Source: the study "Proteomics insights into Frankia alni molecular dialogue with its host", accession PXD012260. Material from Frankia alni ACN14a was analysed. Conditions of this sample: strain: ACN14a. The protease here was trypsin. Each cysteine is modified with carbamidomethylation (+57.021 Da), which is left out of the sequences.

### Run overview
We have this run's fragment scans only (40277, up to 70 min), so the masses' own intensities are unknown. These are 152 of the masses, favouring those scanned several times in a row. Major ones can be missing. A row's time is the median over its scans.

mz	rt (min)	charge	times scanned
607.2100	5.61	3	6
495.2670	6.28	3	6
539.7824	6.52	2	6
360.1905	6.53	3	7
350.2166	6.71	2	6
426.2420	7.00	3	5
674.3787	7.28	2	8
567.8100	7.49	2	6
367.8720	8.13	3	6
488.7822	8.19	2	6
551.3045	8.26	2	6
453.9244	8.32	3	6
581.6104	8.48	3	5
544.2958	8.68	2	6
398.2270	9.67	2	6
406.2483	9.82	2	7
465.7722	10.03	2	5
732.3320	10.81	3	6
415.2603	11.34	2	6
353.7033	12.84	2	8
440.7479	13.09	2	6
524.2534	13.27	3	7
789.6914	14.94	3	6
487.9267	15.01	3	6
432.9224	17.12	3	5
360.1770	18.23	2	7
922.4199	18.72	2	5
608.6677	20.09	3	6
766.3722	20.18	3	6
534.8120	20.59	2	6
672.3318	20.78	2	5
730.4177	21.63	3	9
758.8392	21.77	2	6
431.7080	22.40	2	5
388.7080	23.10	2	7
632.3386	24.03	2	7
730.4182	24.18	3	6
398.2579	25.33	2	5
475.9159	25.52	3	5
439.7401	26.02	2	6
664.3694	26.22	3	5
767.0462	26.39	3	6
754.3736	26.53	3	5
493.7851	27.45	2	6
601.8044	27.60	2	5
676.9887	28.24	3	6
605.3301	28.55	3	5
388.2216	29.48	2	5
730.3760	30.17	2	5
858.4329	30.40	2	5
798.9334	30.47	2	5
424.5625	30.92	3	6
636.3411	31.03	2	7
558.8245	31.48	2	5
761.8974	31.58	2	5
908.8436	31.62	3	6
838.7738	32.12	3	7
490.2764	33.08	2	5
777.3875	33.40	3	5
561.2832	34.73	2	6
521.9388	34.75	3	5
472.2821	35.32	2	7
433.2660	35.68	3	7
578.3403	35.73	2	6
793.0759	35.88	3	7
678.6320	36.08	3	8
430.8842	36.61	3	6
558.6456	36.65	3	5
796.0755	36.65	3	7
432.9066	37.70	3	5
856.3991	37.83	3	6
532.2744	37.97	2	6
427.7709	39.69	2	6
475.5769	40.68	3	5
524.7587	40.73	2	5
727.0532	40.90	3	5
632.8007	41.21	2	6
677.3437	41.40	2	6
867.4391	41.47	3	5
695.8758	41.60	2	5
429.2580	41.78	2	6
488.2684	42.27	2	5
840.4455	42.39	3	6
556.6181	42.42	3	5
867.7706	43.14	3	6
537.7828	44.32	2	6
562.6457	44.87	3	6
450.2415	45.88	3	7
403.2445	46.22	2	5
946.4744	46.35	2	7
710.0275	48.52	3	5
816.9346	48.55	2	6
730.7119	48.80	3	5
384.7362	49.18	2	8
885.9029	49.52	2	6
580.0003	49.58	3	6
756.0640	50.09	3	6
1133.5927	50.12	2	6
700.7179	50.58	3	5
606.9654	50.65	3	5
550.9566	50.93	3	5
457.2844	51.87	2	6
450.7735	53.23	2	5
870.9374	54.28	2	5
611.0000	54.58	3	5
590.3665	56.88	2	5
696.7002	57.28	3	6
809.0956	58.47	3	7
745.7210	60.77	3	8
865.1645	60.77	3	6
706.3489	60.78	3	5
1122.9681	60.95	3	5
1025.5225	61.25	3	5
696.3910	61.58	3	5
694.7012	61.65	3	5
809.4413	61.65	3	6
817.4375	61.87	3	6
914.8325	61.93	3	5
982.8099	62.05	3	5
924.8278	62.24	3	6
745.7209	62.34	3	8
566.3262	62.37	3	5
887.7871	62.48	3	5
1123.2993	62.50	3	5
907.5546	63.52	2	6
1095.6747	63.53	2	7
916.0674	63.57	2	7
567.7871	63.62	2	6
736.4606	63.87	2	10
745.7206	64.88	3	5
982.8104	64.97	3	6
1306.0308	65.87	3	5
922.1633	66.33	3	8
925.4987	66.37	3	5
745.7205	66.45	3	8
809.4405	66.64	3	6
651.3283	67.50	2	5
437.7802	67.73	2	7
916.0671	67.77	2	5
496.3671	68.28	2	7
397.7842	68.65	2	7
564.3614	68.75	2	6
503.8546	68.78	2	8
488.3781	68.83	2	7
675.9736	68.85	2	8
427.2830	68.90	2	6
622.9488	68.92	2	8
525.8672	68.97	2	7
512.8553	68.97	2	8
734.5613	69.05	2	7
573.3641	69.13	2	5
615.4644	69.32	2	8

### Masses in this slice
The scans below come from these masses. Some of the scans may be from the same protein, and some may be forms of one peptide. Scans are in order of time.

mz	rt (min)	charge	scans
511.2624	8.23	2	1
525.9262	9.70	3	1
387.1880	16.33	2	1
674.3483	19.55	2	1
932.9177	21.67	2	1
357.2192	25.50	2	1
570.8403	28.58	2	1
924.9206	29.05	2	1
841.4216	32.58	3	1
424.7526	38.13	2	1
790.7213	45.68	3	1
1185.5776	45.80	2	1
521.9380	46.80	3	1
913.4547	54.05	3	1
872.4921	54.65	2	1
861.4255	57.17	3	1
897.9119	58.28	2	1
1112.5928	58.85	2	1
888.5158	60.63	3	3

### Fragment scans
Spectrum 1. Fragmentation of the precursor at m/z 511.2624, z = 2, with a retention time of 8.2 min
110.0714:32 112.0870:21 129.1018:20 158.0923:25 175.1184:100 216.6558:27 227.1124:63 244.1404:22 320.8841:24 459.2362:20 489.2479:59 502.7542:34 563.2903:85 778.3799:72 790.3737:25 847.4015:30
Best candidate: SRNTPYAGR (firm)
From: Dihydroorotase (pyrC, Q0RF78)
Assigned peaks:
175.1184	y1
563.2903	y5
778.3799	y7
227.1124	b2-NH3
847.4015	b8
158.0923	y1-NH3
790.3737	b7
244.1404	b2
112.0870	imm(R-NH3)

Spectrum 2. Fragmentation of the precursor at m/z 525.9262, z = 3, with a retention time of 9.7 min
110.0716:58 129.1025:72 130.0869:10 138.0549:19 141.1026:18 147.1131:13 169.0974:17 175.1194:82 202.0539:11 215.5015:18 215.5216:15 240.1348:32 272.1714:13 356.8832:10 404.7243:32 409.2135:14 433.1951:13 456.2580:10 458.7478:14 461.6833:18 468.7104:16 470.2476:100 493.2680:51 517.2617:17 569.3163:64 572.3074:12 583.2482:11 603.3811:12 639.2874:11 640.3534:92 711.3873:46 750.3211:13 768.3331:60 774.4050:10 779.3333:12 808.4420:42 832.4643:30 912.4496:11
Best candidate: GQHTASGEPAAVSAHR (good)
From: Uncharacterized protein (FRAAL2089, Q0RNZ7)
Assigned peaks:
470.2476	y4
640.3534	y6
175.1194	y1
569.3163	y5
768.3331	b8
110.0716	imm(H)
711.3873	y7
808.4420	y8
404.7243	y8^2
240.1348	int(PAA)
141.1026	int(PA-CO)
169.0974	int(PA)
468.7104	b10^2
433.1951	b9^2
750.3211	b8-H2O
639.2874	b7

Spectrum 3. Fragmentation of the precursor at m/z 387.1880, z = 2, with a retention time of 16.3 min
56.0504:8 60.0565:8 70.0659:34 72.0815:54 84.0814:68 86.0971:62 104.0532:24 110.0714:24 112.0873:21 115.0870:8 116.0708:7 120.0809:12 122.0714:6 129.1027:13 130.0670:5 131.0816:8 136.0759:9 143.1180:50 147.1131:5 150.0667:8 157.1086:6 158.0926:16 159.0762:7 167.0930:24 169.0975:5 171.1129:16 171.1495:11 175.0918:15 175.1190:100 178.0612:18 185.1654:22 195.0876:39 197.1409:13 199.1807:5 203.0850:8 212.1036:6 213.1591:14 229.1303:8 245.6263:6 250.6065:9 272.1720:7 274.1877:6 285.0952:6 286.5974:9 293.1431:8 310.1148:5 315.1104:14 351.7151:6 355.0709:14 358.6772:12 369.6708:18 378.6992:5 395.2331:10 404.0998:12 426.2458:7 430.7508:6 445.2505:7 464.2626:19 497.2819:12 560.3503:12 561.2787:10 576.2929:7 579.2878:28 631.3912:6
Best candidate: unassigned

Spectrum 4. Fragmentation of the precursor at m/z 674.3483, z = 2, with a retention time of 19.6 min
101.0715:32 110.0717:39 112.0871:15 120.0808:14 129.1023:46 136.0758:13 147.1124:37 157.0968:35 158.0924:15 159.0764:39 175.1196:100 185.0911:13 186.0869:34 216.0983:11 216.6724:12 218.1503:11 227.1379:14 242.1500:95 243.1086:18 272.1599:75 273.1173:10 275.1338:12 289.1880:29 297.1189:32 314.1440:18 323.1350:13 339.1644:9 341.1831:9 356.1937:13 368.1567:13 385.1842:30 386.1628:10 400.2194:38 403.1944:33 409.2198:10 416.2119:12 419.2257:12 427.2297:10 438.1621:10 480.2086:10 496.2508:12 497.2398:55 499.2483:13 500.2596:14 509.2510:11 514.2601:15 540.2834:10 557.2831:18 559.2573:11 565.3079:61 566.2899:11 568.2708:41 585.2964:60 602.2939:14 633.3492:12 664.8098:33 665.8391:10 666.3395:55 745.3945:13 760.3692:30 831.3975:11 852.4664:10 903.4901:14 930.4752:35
Best candidate: no confident match

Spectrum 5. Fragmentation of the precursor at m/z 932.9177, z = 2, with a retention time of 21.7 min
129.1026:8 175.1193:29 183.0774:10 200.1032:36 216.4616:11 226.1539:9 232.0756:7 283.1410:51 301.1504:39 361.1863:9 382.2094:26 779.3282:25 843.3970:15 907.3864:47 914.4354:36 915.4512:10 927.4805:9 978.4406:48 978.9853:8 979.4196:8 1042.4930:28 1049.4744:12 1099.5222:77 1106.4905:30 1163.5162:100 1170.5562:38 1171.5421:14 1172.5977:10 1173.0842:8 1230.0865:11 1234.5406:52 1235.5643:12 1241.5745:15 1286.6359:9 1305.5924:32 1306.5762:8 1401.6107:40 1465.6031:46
Best candidate: AQTVCAAGGAAGAGAEEM(+15.99)AR (firm)
From: Cysteine--tRNA ligase (cysS1, Q0RBP0)
Assigned peaks:
1163.5162	y13
1234.5406	y14
283.1410	b3-H2O
978.4406	y10
907.3864	y9
1465.6031	y16
1401.6107	y16-CH4SO
301.1504	b3
1170.5562	y14-CH4SO
200.1032	b2
914.4354	y10-CH4SO
1305.5924	y15
1106.4905	y12
175.1193	y1
1042.4930	y12-CH4SO
382.2094	b4-H2O
779.3282	y7
843.3970	y9-CH4SO
1049.4744	y11
183.0774	b2-NH3
232.0756	int(CA)

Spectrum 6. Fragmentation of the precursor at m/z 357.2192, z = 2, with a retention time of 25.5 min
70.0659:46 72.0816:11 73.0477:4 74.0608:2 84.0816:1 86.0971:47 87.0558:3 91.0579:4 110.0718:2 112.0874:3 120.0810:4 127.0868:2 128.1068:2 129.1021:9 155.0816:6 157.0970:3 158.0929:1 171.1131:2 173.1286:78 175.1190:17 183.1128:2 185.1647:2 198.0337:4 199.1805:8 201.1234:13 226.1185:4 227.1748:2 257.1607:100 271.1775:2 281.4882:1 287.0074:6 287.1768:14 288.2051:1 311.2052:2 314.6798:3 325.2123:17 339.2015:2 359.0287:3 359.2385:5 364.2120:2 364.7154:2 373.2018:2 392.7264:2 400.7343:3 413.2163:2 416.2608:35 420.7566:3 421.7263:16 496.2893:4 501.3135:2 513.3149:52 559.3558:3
Best candidate: SLPGAIR (good)
From: Dihydroorotase (pyrC, Q0RF78)
Assigned peaks:
257.1607	y5^2
173.1286	a2
513.3149	y5
86.0971	imm(L/I)
70.0659	imm(P)
416.2608	y4
175.1190	y1
201.1234	b2
155.0816	int(PG)
359.2385	y3
226.1185	int(PGA)
496.2893	y5-NH3
112.0874	imm(R-NH3)
183.1128	b2-H2O
127.0868	int(PG-CO)
271.1775	y2-NH3
339.2015	int(LPGA)
158.0929	y1-NH3
288.2051	y2

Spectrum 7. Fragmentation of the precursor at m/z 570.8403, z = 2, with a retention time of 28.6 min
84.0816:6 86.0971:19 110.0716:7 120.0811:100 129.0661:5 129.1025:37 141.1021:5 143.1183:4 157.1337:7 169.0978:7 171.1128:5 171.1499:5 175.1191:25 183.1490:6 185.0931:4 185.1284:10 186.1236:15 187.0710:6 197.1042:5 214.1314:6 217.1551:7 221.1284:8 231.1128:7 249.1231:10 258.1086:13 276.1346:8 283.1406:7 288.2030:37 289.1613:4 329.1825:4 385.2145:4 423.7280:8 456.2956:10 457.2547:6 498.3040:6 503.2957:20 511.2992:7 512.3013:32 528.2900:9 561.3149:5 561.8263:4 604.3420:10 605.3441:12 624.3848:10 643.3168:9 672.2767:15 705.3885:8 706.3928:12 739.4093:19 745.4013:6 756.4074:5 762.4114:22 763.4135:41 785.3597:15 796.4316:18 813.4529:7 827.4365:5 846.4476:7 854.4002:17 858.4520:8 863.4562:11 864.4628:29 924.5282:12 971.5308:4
Best candidate: GRPTVLDGKVV (firm)
From: Dihydroorotase (pyrC, Q0RF78)
Assigned peaks:
512.3013	b10^2
503.2957	b10-H2O^2
86.0971	imm(L/I)
739.4093	b7
796.4316	b8
924.5282	b9
624.3848	b6
217.1551	y2
511.2992	b5
84.0816	imm(K-NH3)
214.1314	b2
197.1042	b2-NH3
Apparently also in the isolation window: AGFTGTTTLNR, charge 2, m/z 569.80; its peaks: b2 129.0661, y1 175.1191, b3 276.1346, y2 289.1613, y5 604.3420, y6 705.3885, y7 762.4114, y8 863.4562

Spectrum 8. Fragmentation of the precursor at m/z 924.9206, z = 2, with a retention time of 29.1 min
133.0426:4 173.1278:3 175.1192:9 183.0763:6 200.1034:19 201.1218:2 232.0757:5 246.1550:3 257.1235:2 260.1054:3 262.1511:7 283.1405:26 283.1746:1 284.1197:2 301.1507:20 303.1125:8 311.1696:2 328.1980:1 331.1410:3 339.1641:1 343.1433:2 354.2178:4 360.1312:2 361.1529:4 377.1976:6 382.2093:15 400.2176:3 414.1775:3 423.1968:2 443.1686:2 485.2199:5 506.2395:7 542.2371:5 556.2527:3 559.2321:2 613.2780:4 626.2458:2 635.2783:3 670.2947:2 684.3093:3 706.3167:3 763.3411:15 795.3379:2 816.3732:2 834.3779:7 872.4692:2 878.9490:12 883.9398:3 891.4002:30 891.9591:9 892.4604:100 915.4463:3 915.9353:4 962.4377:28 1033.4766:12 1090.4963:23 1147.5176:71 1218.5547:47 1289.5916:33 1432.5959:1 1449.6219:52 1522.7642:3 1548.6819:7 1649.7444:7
Against scan 5, the neutral mass is about 15.99 Da lighter. The peaks in common include scan 5's b2, b3 and y1. Moved by the same mass: that scan's y7 to 763.3411, y9 to 891.4002, y10 to 962.4377, y11 to 1033.4766, y12 to 1090.4963.
Best candidate: AQTVCAAGGAAGAGAEEMAR (firm)
From: Cysteine--tRNA ligase (cysS1, Q0RBP0)
Assigned peaks:
1147.5176	y13
1449.6219	y16
1218.5547	y14
1289.5916	y15
891.4002	y9
962.4377	y10
283.1405	b3-H2O
1090.4963	y12
301.1507	b3
200.1034	b2
763.3411	y7
382.2093	b4-H2O
1033.4766	y11
175.1192	y1
303.1125	int(CAA)
1649.7444	y18
1548.6819	y17
834.3779	y8
506.2395	y4
183.0763	b2-NH3
377.1976	y3
232.0757	int(CA)
542.2371	b5-H2O
613.2780	b6-H2O
361.1529	int(TVC)
133.0426	imm(C(cam))
684.3093	b7-H2O
400.2176	b4
635.2783	y5
246.1550	y2
173.1278	int(TV-CO)
706.3167	y6
331.1410	int(VCA)
260.1054	int(VC)
201.1218	int(TV)
257.1235	int(AAGG)
343.1433	int(TVC-H2O)
360.1312	int(CAAG)
816.3732	b9
1432.5959	y16-NH3

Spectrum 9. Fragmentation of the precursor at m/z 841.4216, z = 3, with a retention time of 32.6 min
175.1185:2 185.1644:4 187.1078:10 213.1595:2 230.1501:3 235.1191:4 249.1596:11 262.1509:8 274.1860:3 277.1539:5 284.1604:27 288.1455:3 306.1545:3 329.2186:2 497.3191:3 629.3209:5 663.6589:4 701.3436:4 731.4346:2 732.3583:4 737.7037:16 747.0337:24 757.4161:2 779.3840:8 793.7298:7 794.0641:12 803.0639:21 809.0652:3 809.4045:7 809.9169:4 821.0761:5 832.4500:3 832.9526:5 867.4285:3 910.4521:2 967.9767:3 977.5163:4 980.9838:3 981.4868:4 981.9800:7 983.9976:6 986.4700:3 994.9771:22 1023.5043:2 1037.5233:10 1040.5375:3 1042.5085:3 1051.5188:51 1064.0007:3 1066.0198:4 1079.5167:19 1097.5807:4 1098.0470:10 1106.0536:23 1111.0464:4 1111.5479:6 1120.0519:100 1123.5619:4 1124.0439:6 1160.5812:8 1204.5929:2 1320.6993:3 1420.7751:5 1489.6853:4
Best candidate: LYYEAARPDGSHELRTELHPAP (good)
From: Uncharacterized protein (FRAAL3801, Q0RJ68)
Assigned peaks:
1120.0519	b19^2
1051.5188	b18^2
284.1604	y3
994.9771	b17^2
1079.5167	b9
249.1596	a2
187.1078	y2
1111.5479	b19-NH3^2
277.1539	b2
235.1191	int(HP)
1123.5619	y20^2
1489.6853	b13
1111.0464	b19-H2O^2
867.4285	b7
1042.5085	b18-H2O^2
986.4700	b17-NH3^2
306.1545	int(HPA)

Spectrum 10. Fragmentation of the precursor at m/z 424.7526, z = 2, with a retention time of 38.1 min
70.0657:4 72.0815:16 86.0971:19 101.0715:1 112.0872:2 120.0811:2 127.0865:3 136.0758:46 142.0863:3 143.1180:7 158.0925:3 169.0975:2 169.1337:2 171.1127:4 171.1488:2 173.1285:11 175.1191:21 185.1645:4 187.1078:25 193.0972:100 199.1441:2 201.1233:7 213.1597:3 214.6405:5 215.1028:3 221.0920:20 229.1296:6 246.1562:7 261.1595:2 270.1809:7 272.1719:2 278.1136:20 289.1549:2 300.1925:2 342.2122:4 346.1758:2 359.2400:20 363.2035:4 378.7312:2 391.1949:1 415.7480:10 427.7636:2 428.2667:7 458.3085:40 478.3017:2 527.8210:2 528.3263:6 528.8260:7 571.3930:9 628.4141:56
Best candidate: GYGLVIAR (firm)
From: Uncharacterized protein (FRAAL3801, Q0RJ68)
Assigned peaks:
193.0972	a2
628.4141	y6
136.0758	imm(Y)
458.3085	y4
175.1191	y1
278.1136	b3
359.2400	y3
221.0920	b2
86.0971	imm(L/I)
72.0815	imm(V)
415.7480	parent-H2O^2
571.3930	y5
143.1180	int(GL-CO)
270.1809	int(GLV)
246.1562	y2
229.1296	y2-NH3
363.2035	a4
171.1127	int(GL)
185.1645	int(LV-CO)
342.2122	y3-NH3
213.1597	int(LV)
158.0925	y1-NH3
112.0872	imm(R-NH3)
391.1949	b4

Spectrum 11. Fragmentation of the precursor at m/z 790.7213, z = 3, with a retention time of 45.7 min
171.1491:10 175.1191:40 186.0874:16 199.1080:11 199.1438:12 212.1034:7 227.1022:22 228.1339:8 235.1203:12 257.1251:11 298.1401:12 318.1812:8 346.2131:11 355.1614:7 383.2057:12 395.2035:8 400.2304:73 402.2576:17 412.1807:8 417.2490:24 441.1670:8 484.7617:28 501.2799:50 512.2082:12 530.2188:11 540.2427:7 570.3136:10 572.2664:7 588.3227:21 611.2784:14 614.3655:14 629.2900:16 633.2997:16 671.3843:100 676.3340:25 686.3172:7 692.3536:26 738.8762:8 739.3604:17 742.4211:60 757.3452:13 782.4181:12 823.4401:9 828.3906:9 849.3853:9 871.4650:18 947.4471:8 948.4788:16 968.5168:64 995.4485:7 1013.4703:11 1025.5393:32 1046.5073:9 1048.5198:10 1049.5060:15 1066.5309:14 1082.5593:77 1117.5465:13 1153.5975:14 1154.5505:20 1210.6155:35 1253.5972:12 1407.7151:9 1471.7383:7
Best candidate: GGAASDAVGAAAGGFGAGGPEAGLTPQR (firm)
From: Cysteine--tRNA ligase (cysS1, Q0RBP0)
Assigned peaks:
671.3843	y6
1082.5593	y11
400.2304	y3
968.5168	y9
742.4211	y7
501.2799	y4
175.1191	y1
1210.6155	y13
1025.5393	y10
484.7617	y9^2
227.1022	int(PE)
871.4650	y8
629.2900	b8
186.0874	b3
1153.5975	y12
614.3655	y5
611.2784	b8-H2O
757.3452	b10
512.2082	b7-H2O
298.1401	int(PEA)
383.2057	y3-NH3
257.1251	b4
530.2188	b7
1013.4703	b14
199.1080	int(TP)
1048.5198	y24-H2O^2
828.3906	b11
228.1339	int(AVG)
686.3172	b9
212.1034	int(GGP)
995.4485	b14-H2O
1471.7383	y16
355.1614	int(GPEA)

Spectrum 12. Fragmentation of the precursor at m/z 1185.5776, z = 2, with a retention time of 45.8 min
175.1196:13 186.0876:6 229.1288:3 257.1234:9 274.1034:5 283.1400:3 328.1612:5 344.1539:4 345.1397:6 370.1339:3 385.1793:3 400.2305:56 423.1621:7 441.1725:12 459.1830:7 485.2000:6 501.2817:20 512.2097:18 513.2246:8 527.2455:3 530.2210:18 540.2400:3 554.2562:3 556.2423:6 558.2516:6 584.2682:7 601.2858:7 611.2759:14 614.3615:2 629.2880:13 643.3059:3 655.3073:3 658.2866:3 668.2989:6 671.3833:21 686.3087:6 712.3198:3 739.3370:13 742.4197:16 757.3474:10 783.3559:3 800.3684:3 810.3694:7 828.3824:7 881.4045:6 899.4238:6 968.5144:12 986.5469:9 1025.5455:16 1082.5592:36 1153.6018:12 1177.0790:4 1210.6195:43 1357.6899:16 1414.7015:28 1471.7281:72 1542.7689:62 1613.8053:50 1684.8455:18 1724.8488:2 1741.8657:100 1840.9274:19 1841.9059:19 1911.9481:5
The same neutral mass as scan 11, at another charge and at about the same time. Shared peaks include scan 11's y6, y7, y9, y10, y11, y12, y13 and y16.
Best candidate: GGAASDAVGAAAGGFGAGGPEAGLTPQR (firm)
From: Cysteine--tRNA ligase (cysS1, Q0RBP0)
Assigned peaks:
1741.8657	y20
1471.7281	y16
1542.7689	y17
400.2305	y3
1613.8053	y18
1210.6195	y13
1082.5592	y11
1414.7015	y15
671.3833	y6
501.2817	y4
1840.9274	y21
530.2210	b7
1684.8455	y19
512.2097	b7-H2O
1357.6899	y14
1025.5455	y10
742.4197	y7
611.2759	b8-H2O
175.1196	y1
629.2880	b8
739.3370	b10-H2O
441.1725	b6-H2O
968.5144	y9
1153.6018	y12
757.3474	b10
257.1234	b4
459.1830	b6
810.3694	b11-H2O
828.3824	b11
345.1397	int(AASD)
899.4238	b12
668.2989	b9-H2O
186.0876	b3
686.3087	b9
881.4045	b12-H2O
274.1034	int(ASD)
1911.9481	y22
344.1539	b5
229.1288	a4
283.1400	int(AGGP)
614.3615	y5
1724.8488	y20-NH3

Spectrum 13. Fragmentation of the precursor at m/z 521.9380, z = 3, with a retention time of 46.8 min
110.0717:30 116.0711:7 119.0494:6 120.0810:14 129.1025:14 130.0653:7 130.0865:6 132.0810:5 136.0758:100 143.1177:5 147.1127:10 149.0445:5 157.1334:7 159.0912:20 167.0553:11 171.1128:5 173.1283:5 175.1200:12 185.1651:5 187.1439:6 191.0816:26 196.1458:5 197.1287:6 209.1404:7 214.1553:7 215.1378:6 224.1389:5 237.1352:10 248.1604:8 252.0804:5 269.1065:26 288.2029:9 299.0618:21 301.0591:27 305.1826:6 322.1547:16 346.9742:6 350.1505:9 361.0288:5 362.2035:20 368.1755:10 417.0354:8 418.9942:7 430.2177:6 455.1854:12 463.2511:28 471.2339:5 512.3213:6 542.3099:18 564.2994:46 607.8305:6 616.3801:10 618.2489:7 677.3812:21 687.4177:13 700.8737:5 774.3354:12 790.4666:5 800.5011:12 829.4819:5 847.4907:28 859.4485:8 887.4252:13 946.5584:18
Best candidate: YWMHVGLLTTGGTK (firm)
From: Cysteine--tRNA ligase (cysS1, Q0RBP0)
Assigned peaks:
136.0758	imm(Y)
564.2994	y6
110.0717	imm(H)
463.2511	y5
847.4907	y9
269.1065	int(MH)
677.3812	y7
362.2035	y4
159.0912	imm(W)
946.5584	y10
542.3099	y11^2
322.1547	a2
129.1025	y1-H2O
887.4252	b7
774.3354	b6
455.1854	int(WMH)
368.1755	int(MHV)
147.1127	y1
237.1352	int(HV)
350.1505	b2
248.1604	y2
116.0711	y2-NH3^2
209.1404	int(HV-CO)
618.2489	b4
607.8305	y12^2
187.1439	int(LT-CO)
130.0865	y1-NH3
215.1378	int(LT)
197.1287	int(LT-H2O)
305.1826	y3
829.4819	y9-H2O
143.1177	int(GL-CO)
700.8737	y13^2
171.1128	int(GL)
790.4666	y8

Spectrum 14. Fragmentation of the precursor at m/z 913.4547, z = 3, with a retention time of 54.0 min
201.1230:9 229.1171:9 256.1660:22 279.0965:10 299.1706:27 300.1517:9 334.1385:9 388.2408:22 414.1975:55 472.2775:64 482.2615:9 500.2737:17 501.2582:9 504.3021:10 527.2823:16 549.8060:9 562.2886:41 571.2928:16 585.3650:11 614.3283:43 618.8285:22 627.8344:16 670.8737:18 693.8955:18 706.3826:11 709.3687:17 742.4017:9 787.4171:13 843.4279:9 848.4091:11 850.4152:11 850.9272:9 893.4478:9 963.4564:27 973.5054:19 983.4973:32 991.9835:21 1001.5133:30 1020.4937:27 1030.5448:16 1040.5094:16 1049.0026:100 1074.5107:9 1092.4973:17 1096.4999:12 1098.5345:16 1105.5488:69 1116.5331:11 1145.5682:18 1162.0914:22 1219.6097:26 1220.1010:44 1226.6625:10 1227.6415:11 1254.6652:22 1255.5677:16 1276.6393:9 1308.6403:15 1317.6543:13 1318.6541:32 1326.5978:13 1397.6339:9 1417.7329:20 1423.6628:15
Best candidate: NALDILGGPGEAAALAADDGPSAVSDGRR via the M+2 peak (good)
From: Cysteine--tRNA ligase (cysS1, Q0RBP0)
Assigned peaks:
1049.0026	y23^2
1105.5488	y24^2
414.1975	b4
1220.1010	y26^2 iso1
983.4973	y10-H2O
1001.5133	y10
299.1706	b3
1020.4937	y22^2
1219.6097	y26^2
388.2408	y3
256.1660	int(AAL)
1162.0914	y25^2
991.9835	y21^2
1417.7329	b16-NH3
527.2823	b5
1098.5345	y11-H2O
850.4152	y18^2
1116.5331	y11
501.2582	y10^2
742.4017	y7-H2O

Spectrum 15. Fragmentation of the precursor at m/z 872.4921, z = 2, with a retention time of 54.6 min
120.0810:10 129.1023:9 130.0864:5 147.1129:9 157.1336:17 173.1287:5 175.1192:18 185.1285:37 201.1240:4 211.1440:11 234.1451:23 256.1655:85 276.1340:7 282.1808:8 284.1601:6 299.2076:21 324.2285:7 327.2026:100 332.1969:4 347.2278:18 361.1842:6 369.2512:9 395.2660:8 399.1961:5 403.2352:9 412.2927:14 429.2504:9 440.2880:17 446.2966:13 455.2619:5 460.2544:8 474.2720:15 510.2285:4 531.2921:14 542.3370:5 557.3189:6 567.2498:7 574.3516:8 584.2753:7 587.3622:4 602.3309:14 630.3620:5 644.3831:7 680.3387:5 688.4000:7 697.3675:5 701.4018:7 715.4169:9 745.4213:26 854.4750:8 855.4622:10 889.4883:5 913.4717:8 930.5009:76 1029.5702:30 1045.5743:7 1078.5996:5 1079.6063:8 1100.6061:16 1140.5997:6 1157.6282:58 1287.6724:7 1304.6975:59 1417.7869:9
Best candidate: ALAAIFGAVGQGNQVLSK (firm)
From: Cysteine--tRNA ligase (cysS1, Q0RBP0)
Assigned peaks:
327.2026	b4
256.1655	b3
930.5009	y9
1304.6975	y13
1157.6282	y12
185.1285	b2
1029.5702	y10
745.4213	y7
234.1451	y2
299.2076	a4
347.2278	y3
157.1336	a2
440.2880	b5
1100.6061	y11
412.2927	a5
446.2966	y4
120.0810	imm(F)
855.4622	y8-H2O
403.2352	int(AAIF)
715.4169	b8
129.1023	y1-H2O
147.1129	y1
1417.7869	y14
369.2512	int(LAAI)
913.4717	y9-NH3
574.3516	y5
276.1340	int(FGA)
688.4000	y6
644.3831	b7
1287.6724	y13-NH3
1140.5997	y12-NH3
399.1961	int(GNQV)
130.0864	y1-NH3
173.1287	int(LS-CO)
455.2619	int(NQVL)
332.1969	int(AIF)
201.1240	int(LS)

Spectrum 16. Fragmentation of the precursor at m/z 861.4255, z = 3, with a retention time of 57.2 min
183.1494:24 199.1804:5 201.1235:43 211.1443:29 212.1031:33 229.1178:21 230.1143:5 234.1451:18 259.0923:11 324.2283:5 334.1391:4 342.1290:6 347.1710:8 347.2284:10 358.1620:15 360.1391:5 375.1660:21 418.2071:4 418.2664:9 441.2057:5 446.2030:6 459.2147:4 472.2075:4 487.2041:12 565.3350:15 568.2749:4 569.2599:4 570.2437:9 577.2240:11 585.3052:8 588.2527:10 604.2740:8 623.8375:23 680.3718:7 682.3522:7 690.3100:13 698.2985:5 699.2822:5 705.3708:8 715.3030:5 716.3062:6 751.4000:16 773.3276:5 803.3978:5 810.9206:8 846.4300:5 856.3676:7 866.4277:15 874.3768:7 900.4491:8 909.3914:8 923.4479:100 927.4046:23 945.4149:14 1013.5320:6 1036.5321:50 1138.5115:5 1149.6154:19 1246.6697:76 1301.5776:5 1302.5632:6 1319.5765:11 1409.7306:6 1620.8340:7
Best candidate: NALDILGGPGEAAALAADDGPSAVSDGR via the M+2 peak (speculative); alternatively FFGNMTQSQIATELGISQMHVSR (speculative)
From: Cysteine--tRNA ligase (cysS1, Q0RBP0), if the peptide is right
Assigned peaks, taking the likeliest candidate:
347.1710	y3
1620.8340	b18
680.3718	b7-NH3
472.2075	y10-NH3^2

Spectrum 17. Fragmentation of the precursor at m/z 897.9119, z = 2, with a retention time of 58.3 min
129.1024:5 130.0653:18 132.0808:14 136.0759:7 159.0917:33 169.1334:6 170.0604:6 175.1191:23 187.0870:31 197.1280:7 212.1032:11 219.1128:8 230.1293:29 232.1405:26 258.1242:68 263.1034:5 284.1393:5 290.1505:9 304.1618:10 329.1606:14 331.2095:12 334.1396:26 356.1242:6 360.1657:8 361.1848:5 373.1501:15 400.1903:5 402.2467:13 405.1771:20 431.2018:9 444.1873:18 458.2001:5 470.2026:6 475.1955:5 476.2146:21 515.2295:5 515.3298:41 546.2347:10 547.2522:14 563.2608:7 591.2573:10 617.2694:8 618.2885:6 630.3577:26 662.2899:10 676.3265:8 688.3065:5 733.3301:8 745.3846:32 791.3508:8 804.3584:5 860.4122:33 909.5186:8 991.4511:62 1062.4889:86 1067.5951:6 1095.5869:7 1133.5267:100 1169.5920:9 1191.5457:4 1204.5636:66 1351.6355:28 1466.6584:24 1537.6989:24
Best candidate: AWADFAAAMDDDLAVGR (firm)
From: Cysteine--tRNA ligase (cysS1, Q0RBP0)
Assigned peaks:
1133.5267	y11
1062.4889	y10
258.1242	b2
1204.5636	y12
991.4511	y9
515.3298	y5
159.0917	imm(W)
860.4122	y8
745.3846	y7
230.1293	a2
1351.6355	y13
630.3577	y6
232.1405	y2
334.1396	int(ADF)
1537.6989	y15
1466.6584	y14
175.1191	y1
405.1771	int(ADFA)
444.1873	b4
373.1501	int(WAD)
329.1606	b3
402.2467	y4
331.2095	y3
662.2899	b6
591.2573	b5
290.1505	int(FAA)
219.1128	int(FA)
733.3301	b7
676.3265	y13^2
563.2608	a5
263.1034	int(DF)
361.1848	int(FAAA)

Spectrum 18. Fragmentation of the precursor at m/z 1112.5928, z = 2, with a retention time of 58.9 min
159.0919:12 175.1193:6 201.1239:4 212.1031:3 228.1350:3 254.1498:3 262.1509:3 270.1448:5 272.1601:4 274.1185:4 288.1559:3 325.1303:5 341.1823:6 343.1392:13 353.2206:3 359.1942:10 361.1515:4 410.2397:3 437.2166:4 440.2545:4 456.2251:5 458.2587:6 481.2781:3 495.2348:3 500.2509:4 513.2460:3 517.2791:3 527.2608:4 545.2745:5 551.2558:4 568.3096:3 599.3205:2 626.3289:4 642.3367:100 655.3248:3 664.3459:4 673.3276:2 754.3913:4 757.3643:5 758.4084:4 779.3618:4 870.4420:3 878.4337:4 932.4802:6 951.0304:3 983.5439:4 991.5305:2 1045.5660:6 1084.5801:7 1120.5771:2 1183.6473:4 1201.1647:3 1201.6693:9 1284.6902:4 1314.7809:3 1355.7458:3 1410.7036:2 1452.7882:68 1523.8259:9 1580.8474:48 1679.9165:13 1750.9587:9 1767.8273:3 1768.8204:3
Best candidate: WSSIAVGAPATVTLLDPSPWR (firm)
From: Dihydroorotase (pyrC, Q0RF78)
Assigned peaks:
642.3367	y5
1452.7882	y13
1580.8474	y15
343.1392	b3-H2O
1679.9165	b17
159.0919	imm(W)
359.1942	int(SSIA)
1523.8259	y14
1750.9587	y17
1084.5801	y9
458.2587	y3
175.1193	y1
341.1823	int(APAT)
757.3643	y6
545.2745	b5
456.2251	b4-H2O
270.1448	int(PAT)
983.5439	y8
274.1185	b2
1284.6902	y11
527.2608	b5-H2O
361.1515	b3
1183.6473	y10
754.3913	b8-H2O
272.1601	int(SIA)
201.1239	int(SI)
626.3289	b6-H2O
870.4420	y7
228.1350	int(AVG)
517.2791	a5
1355.7458	y12
288.1559	int(SSI)
254.1498	int(SIA-H2O)

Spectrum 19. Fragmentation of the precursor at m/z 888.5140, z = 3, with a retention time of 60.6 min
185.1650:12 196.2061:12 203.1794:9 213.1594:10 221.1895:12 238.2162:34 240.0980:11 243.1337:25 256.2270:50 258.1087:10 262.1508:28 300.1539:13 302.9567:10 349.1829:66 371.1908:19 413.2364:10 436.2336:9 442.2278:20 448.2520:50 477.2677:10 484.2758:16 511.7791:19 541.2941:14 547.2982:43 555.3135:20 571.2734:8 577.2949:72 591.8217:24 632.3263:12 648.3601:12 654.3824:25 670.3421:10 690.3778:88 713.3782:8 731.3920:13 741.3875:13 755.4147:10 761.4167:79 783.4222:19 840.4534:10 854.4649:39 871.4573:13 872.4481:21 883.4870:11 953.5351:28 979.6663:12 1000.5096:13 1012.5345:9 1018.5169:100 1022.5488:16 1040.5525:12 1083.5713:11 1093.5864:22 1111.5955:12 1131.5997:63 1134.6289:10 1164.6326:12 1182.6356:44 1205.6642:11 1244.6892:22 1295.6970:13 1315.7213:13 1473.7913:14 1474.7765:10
Best candidate: no reliable match

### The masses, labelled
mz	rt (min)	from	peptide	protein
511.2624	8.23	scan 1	SRNTPYAGR	pyrC
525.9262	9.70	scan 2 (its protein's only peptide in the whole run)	GQHTASGEPAAVSAHR	Uncharacterized protein (Q0RNZ7) (rests on one peptide)
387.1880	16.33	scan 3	unknown	-
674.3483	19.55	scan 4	unknown	-
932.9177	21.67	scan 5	AQTVCAAGGAAGAGAEEM(+15.99)AR	cysS1
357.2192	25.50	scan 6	SLPGAIR	pyrC
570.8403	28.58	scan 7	GRPTVLDGKVV	pyrC
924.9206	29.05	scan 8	AQTVCAAGGAAGAGAEEMAR	cysS1
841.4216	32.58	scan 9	LYYEAARPDGSHELRTELHPAP	Uncharacterized protein (Q0RJ68)
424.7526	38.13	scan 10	GYGLVIAR	Uncharacterized protein (Q0RJ68)
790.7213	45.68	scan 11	GGAASDAVGAAAGGFGAGGPEAGLTPQR	cysS1
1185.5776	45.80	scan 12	GGAASDAVGAAAGGFGAGGPEAGLTPQR	cysS1
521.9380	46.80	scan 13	YWMHVGLLTTGGTK	cysS1
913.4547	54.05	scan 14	NALDILGGPGEAAALAADDGPSAVSDGRR via the M+2 peak	cysS1
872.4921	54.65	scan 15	ALAAIFGAVGQGNQVLSK	cysS1
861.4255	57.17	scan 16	NALDILGGPGEAAALAADDGPSAVSDGR via the M+2 peak (only a guess)	cysS1, if the peptide is right
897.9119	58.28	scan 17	AWADFAAAMDDDLAVGR	cysS1
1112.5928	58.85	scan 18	WSSIAVGAPATVTLLDPSPWR	pyrC
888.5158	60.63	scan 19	unknown	-

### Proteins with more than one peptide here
- Scans 1, 6, 7 and 18: 4 peptides of Dihydroorotase (pyrC, Q0RF78). These scans cover residues 374-394, 405-420 and 426-436 of its 436 residues.
- Scans 5, 8, 11, 12, 13, 14, 15 and 17: 6 peptides of Cysteine--tRNA ligase (cysS1, Q0RBP0). These scans cover residues 183-216, 275-303 and 308-370 of its 458 residues. Scan 16 may belong here too.
- Scans 9 and 10: 2 peptides of Uncharacterized protein (FRAAL3801, Q0RJ68). These scans cover residues 22-29 and 246-267 of its 267 residues.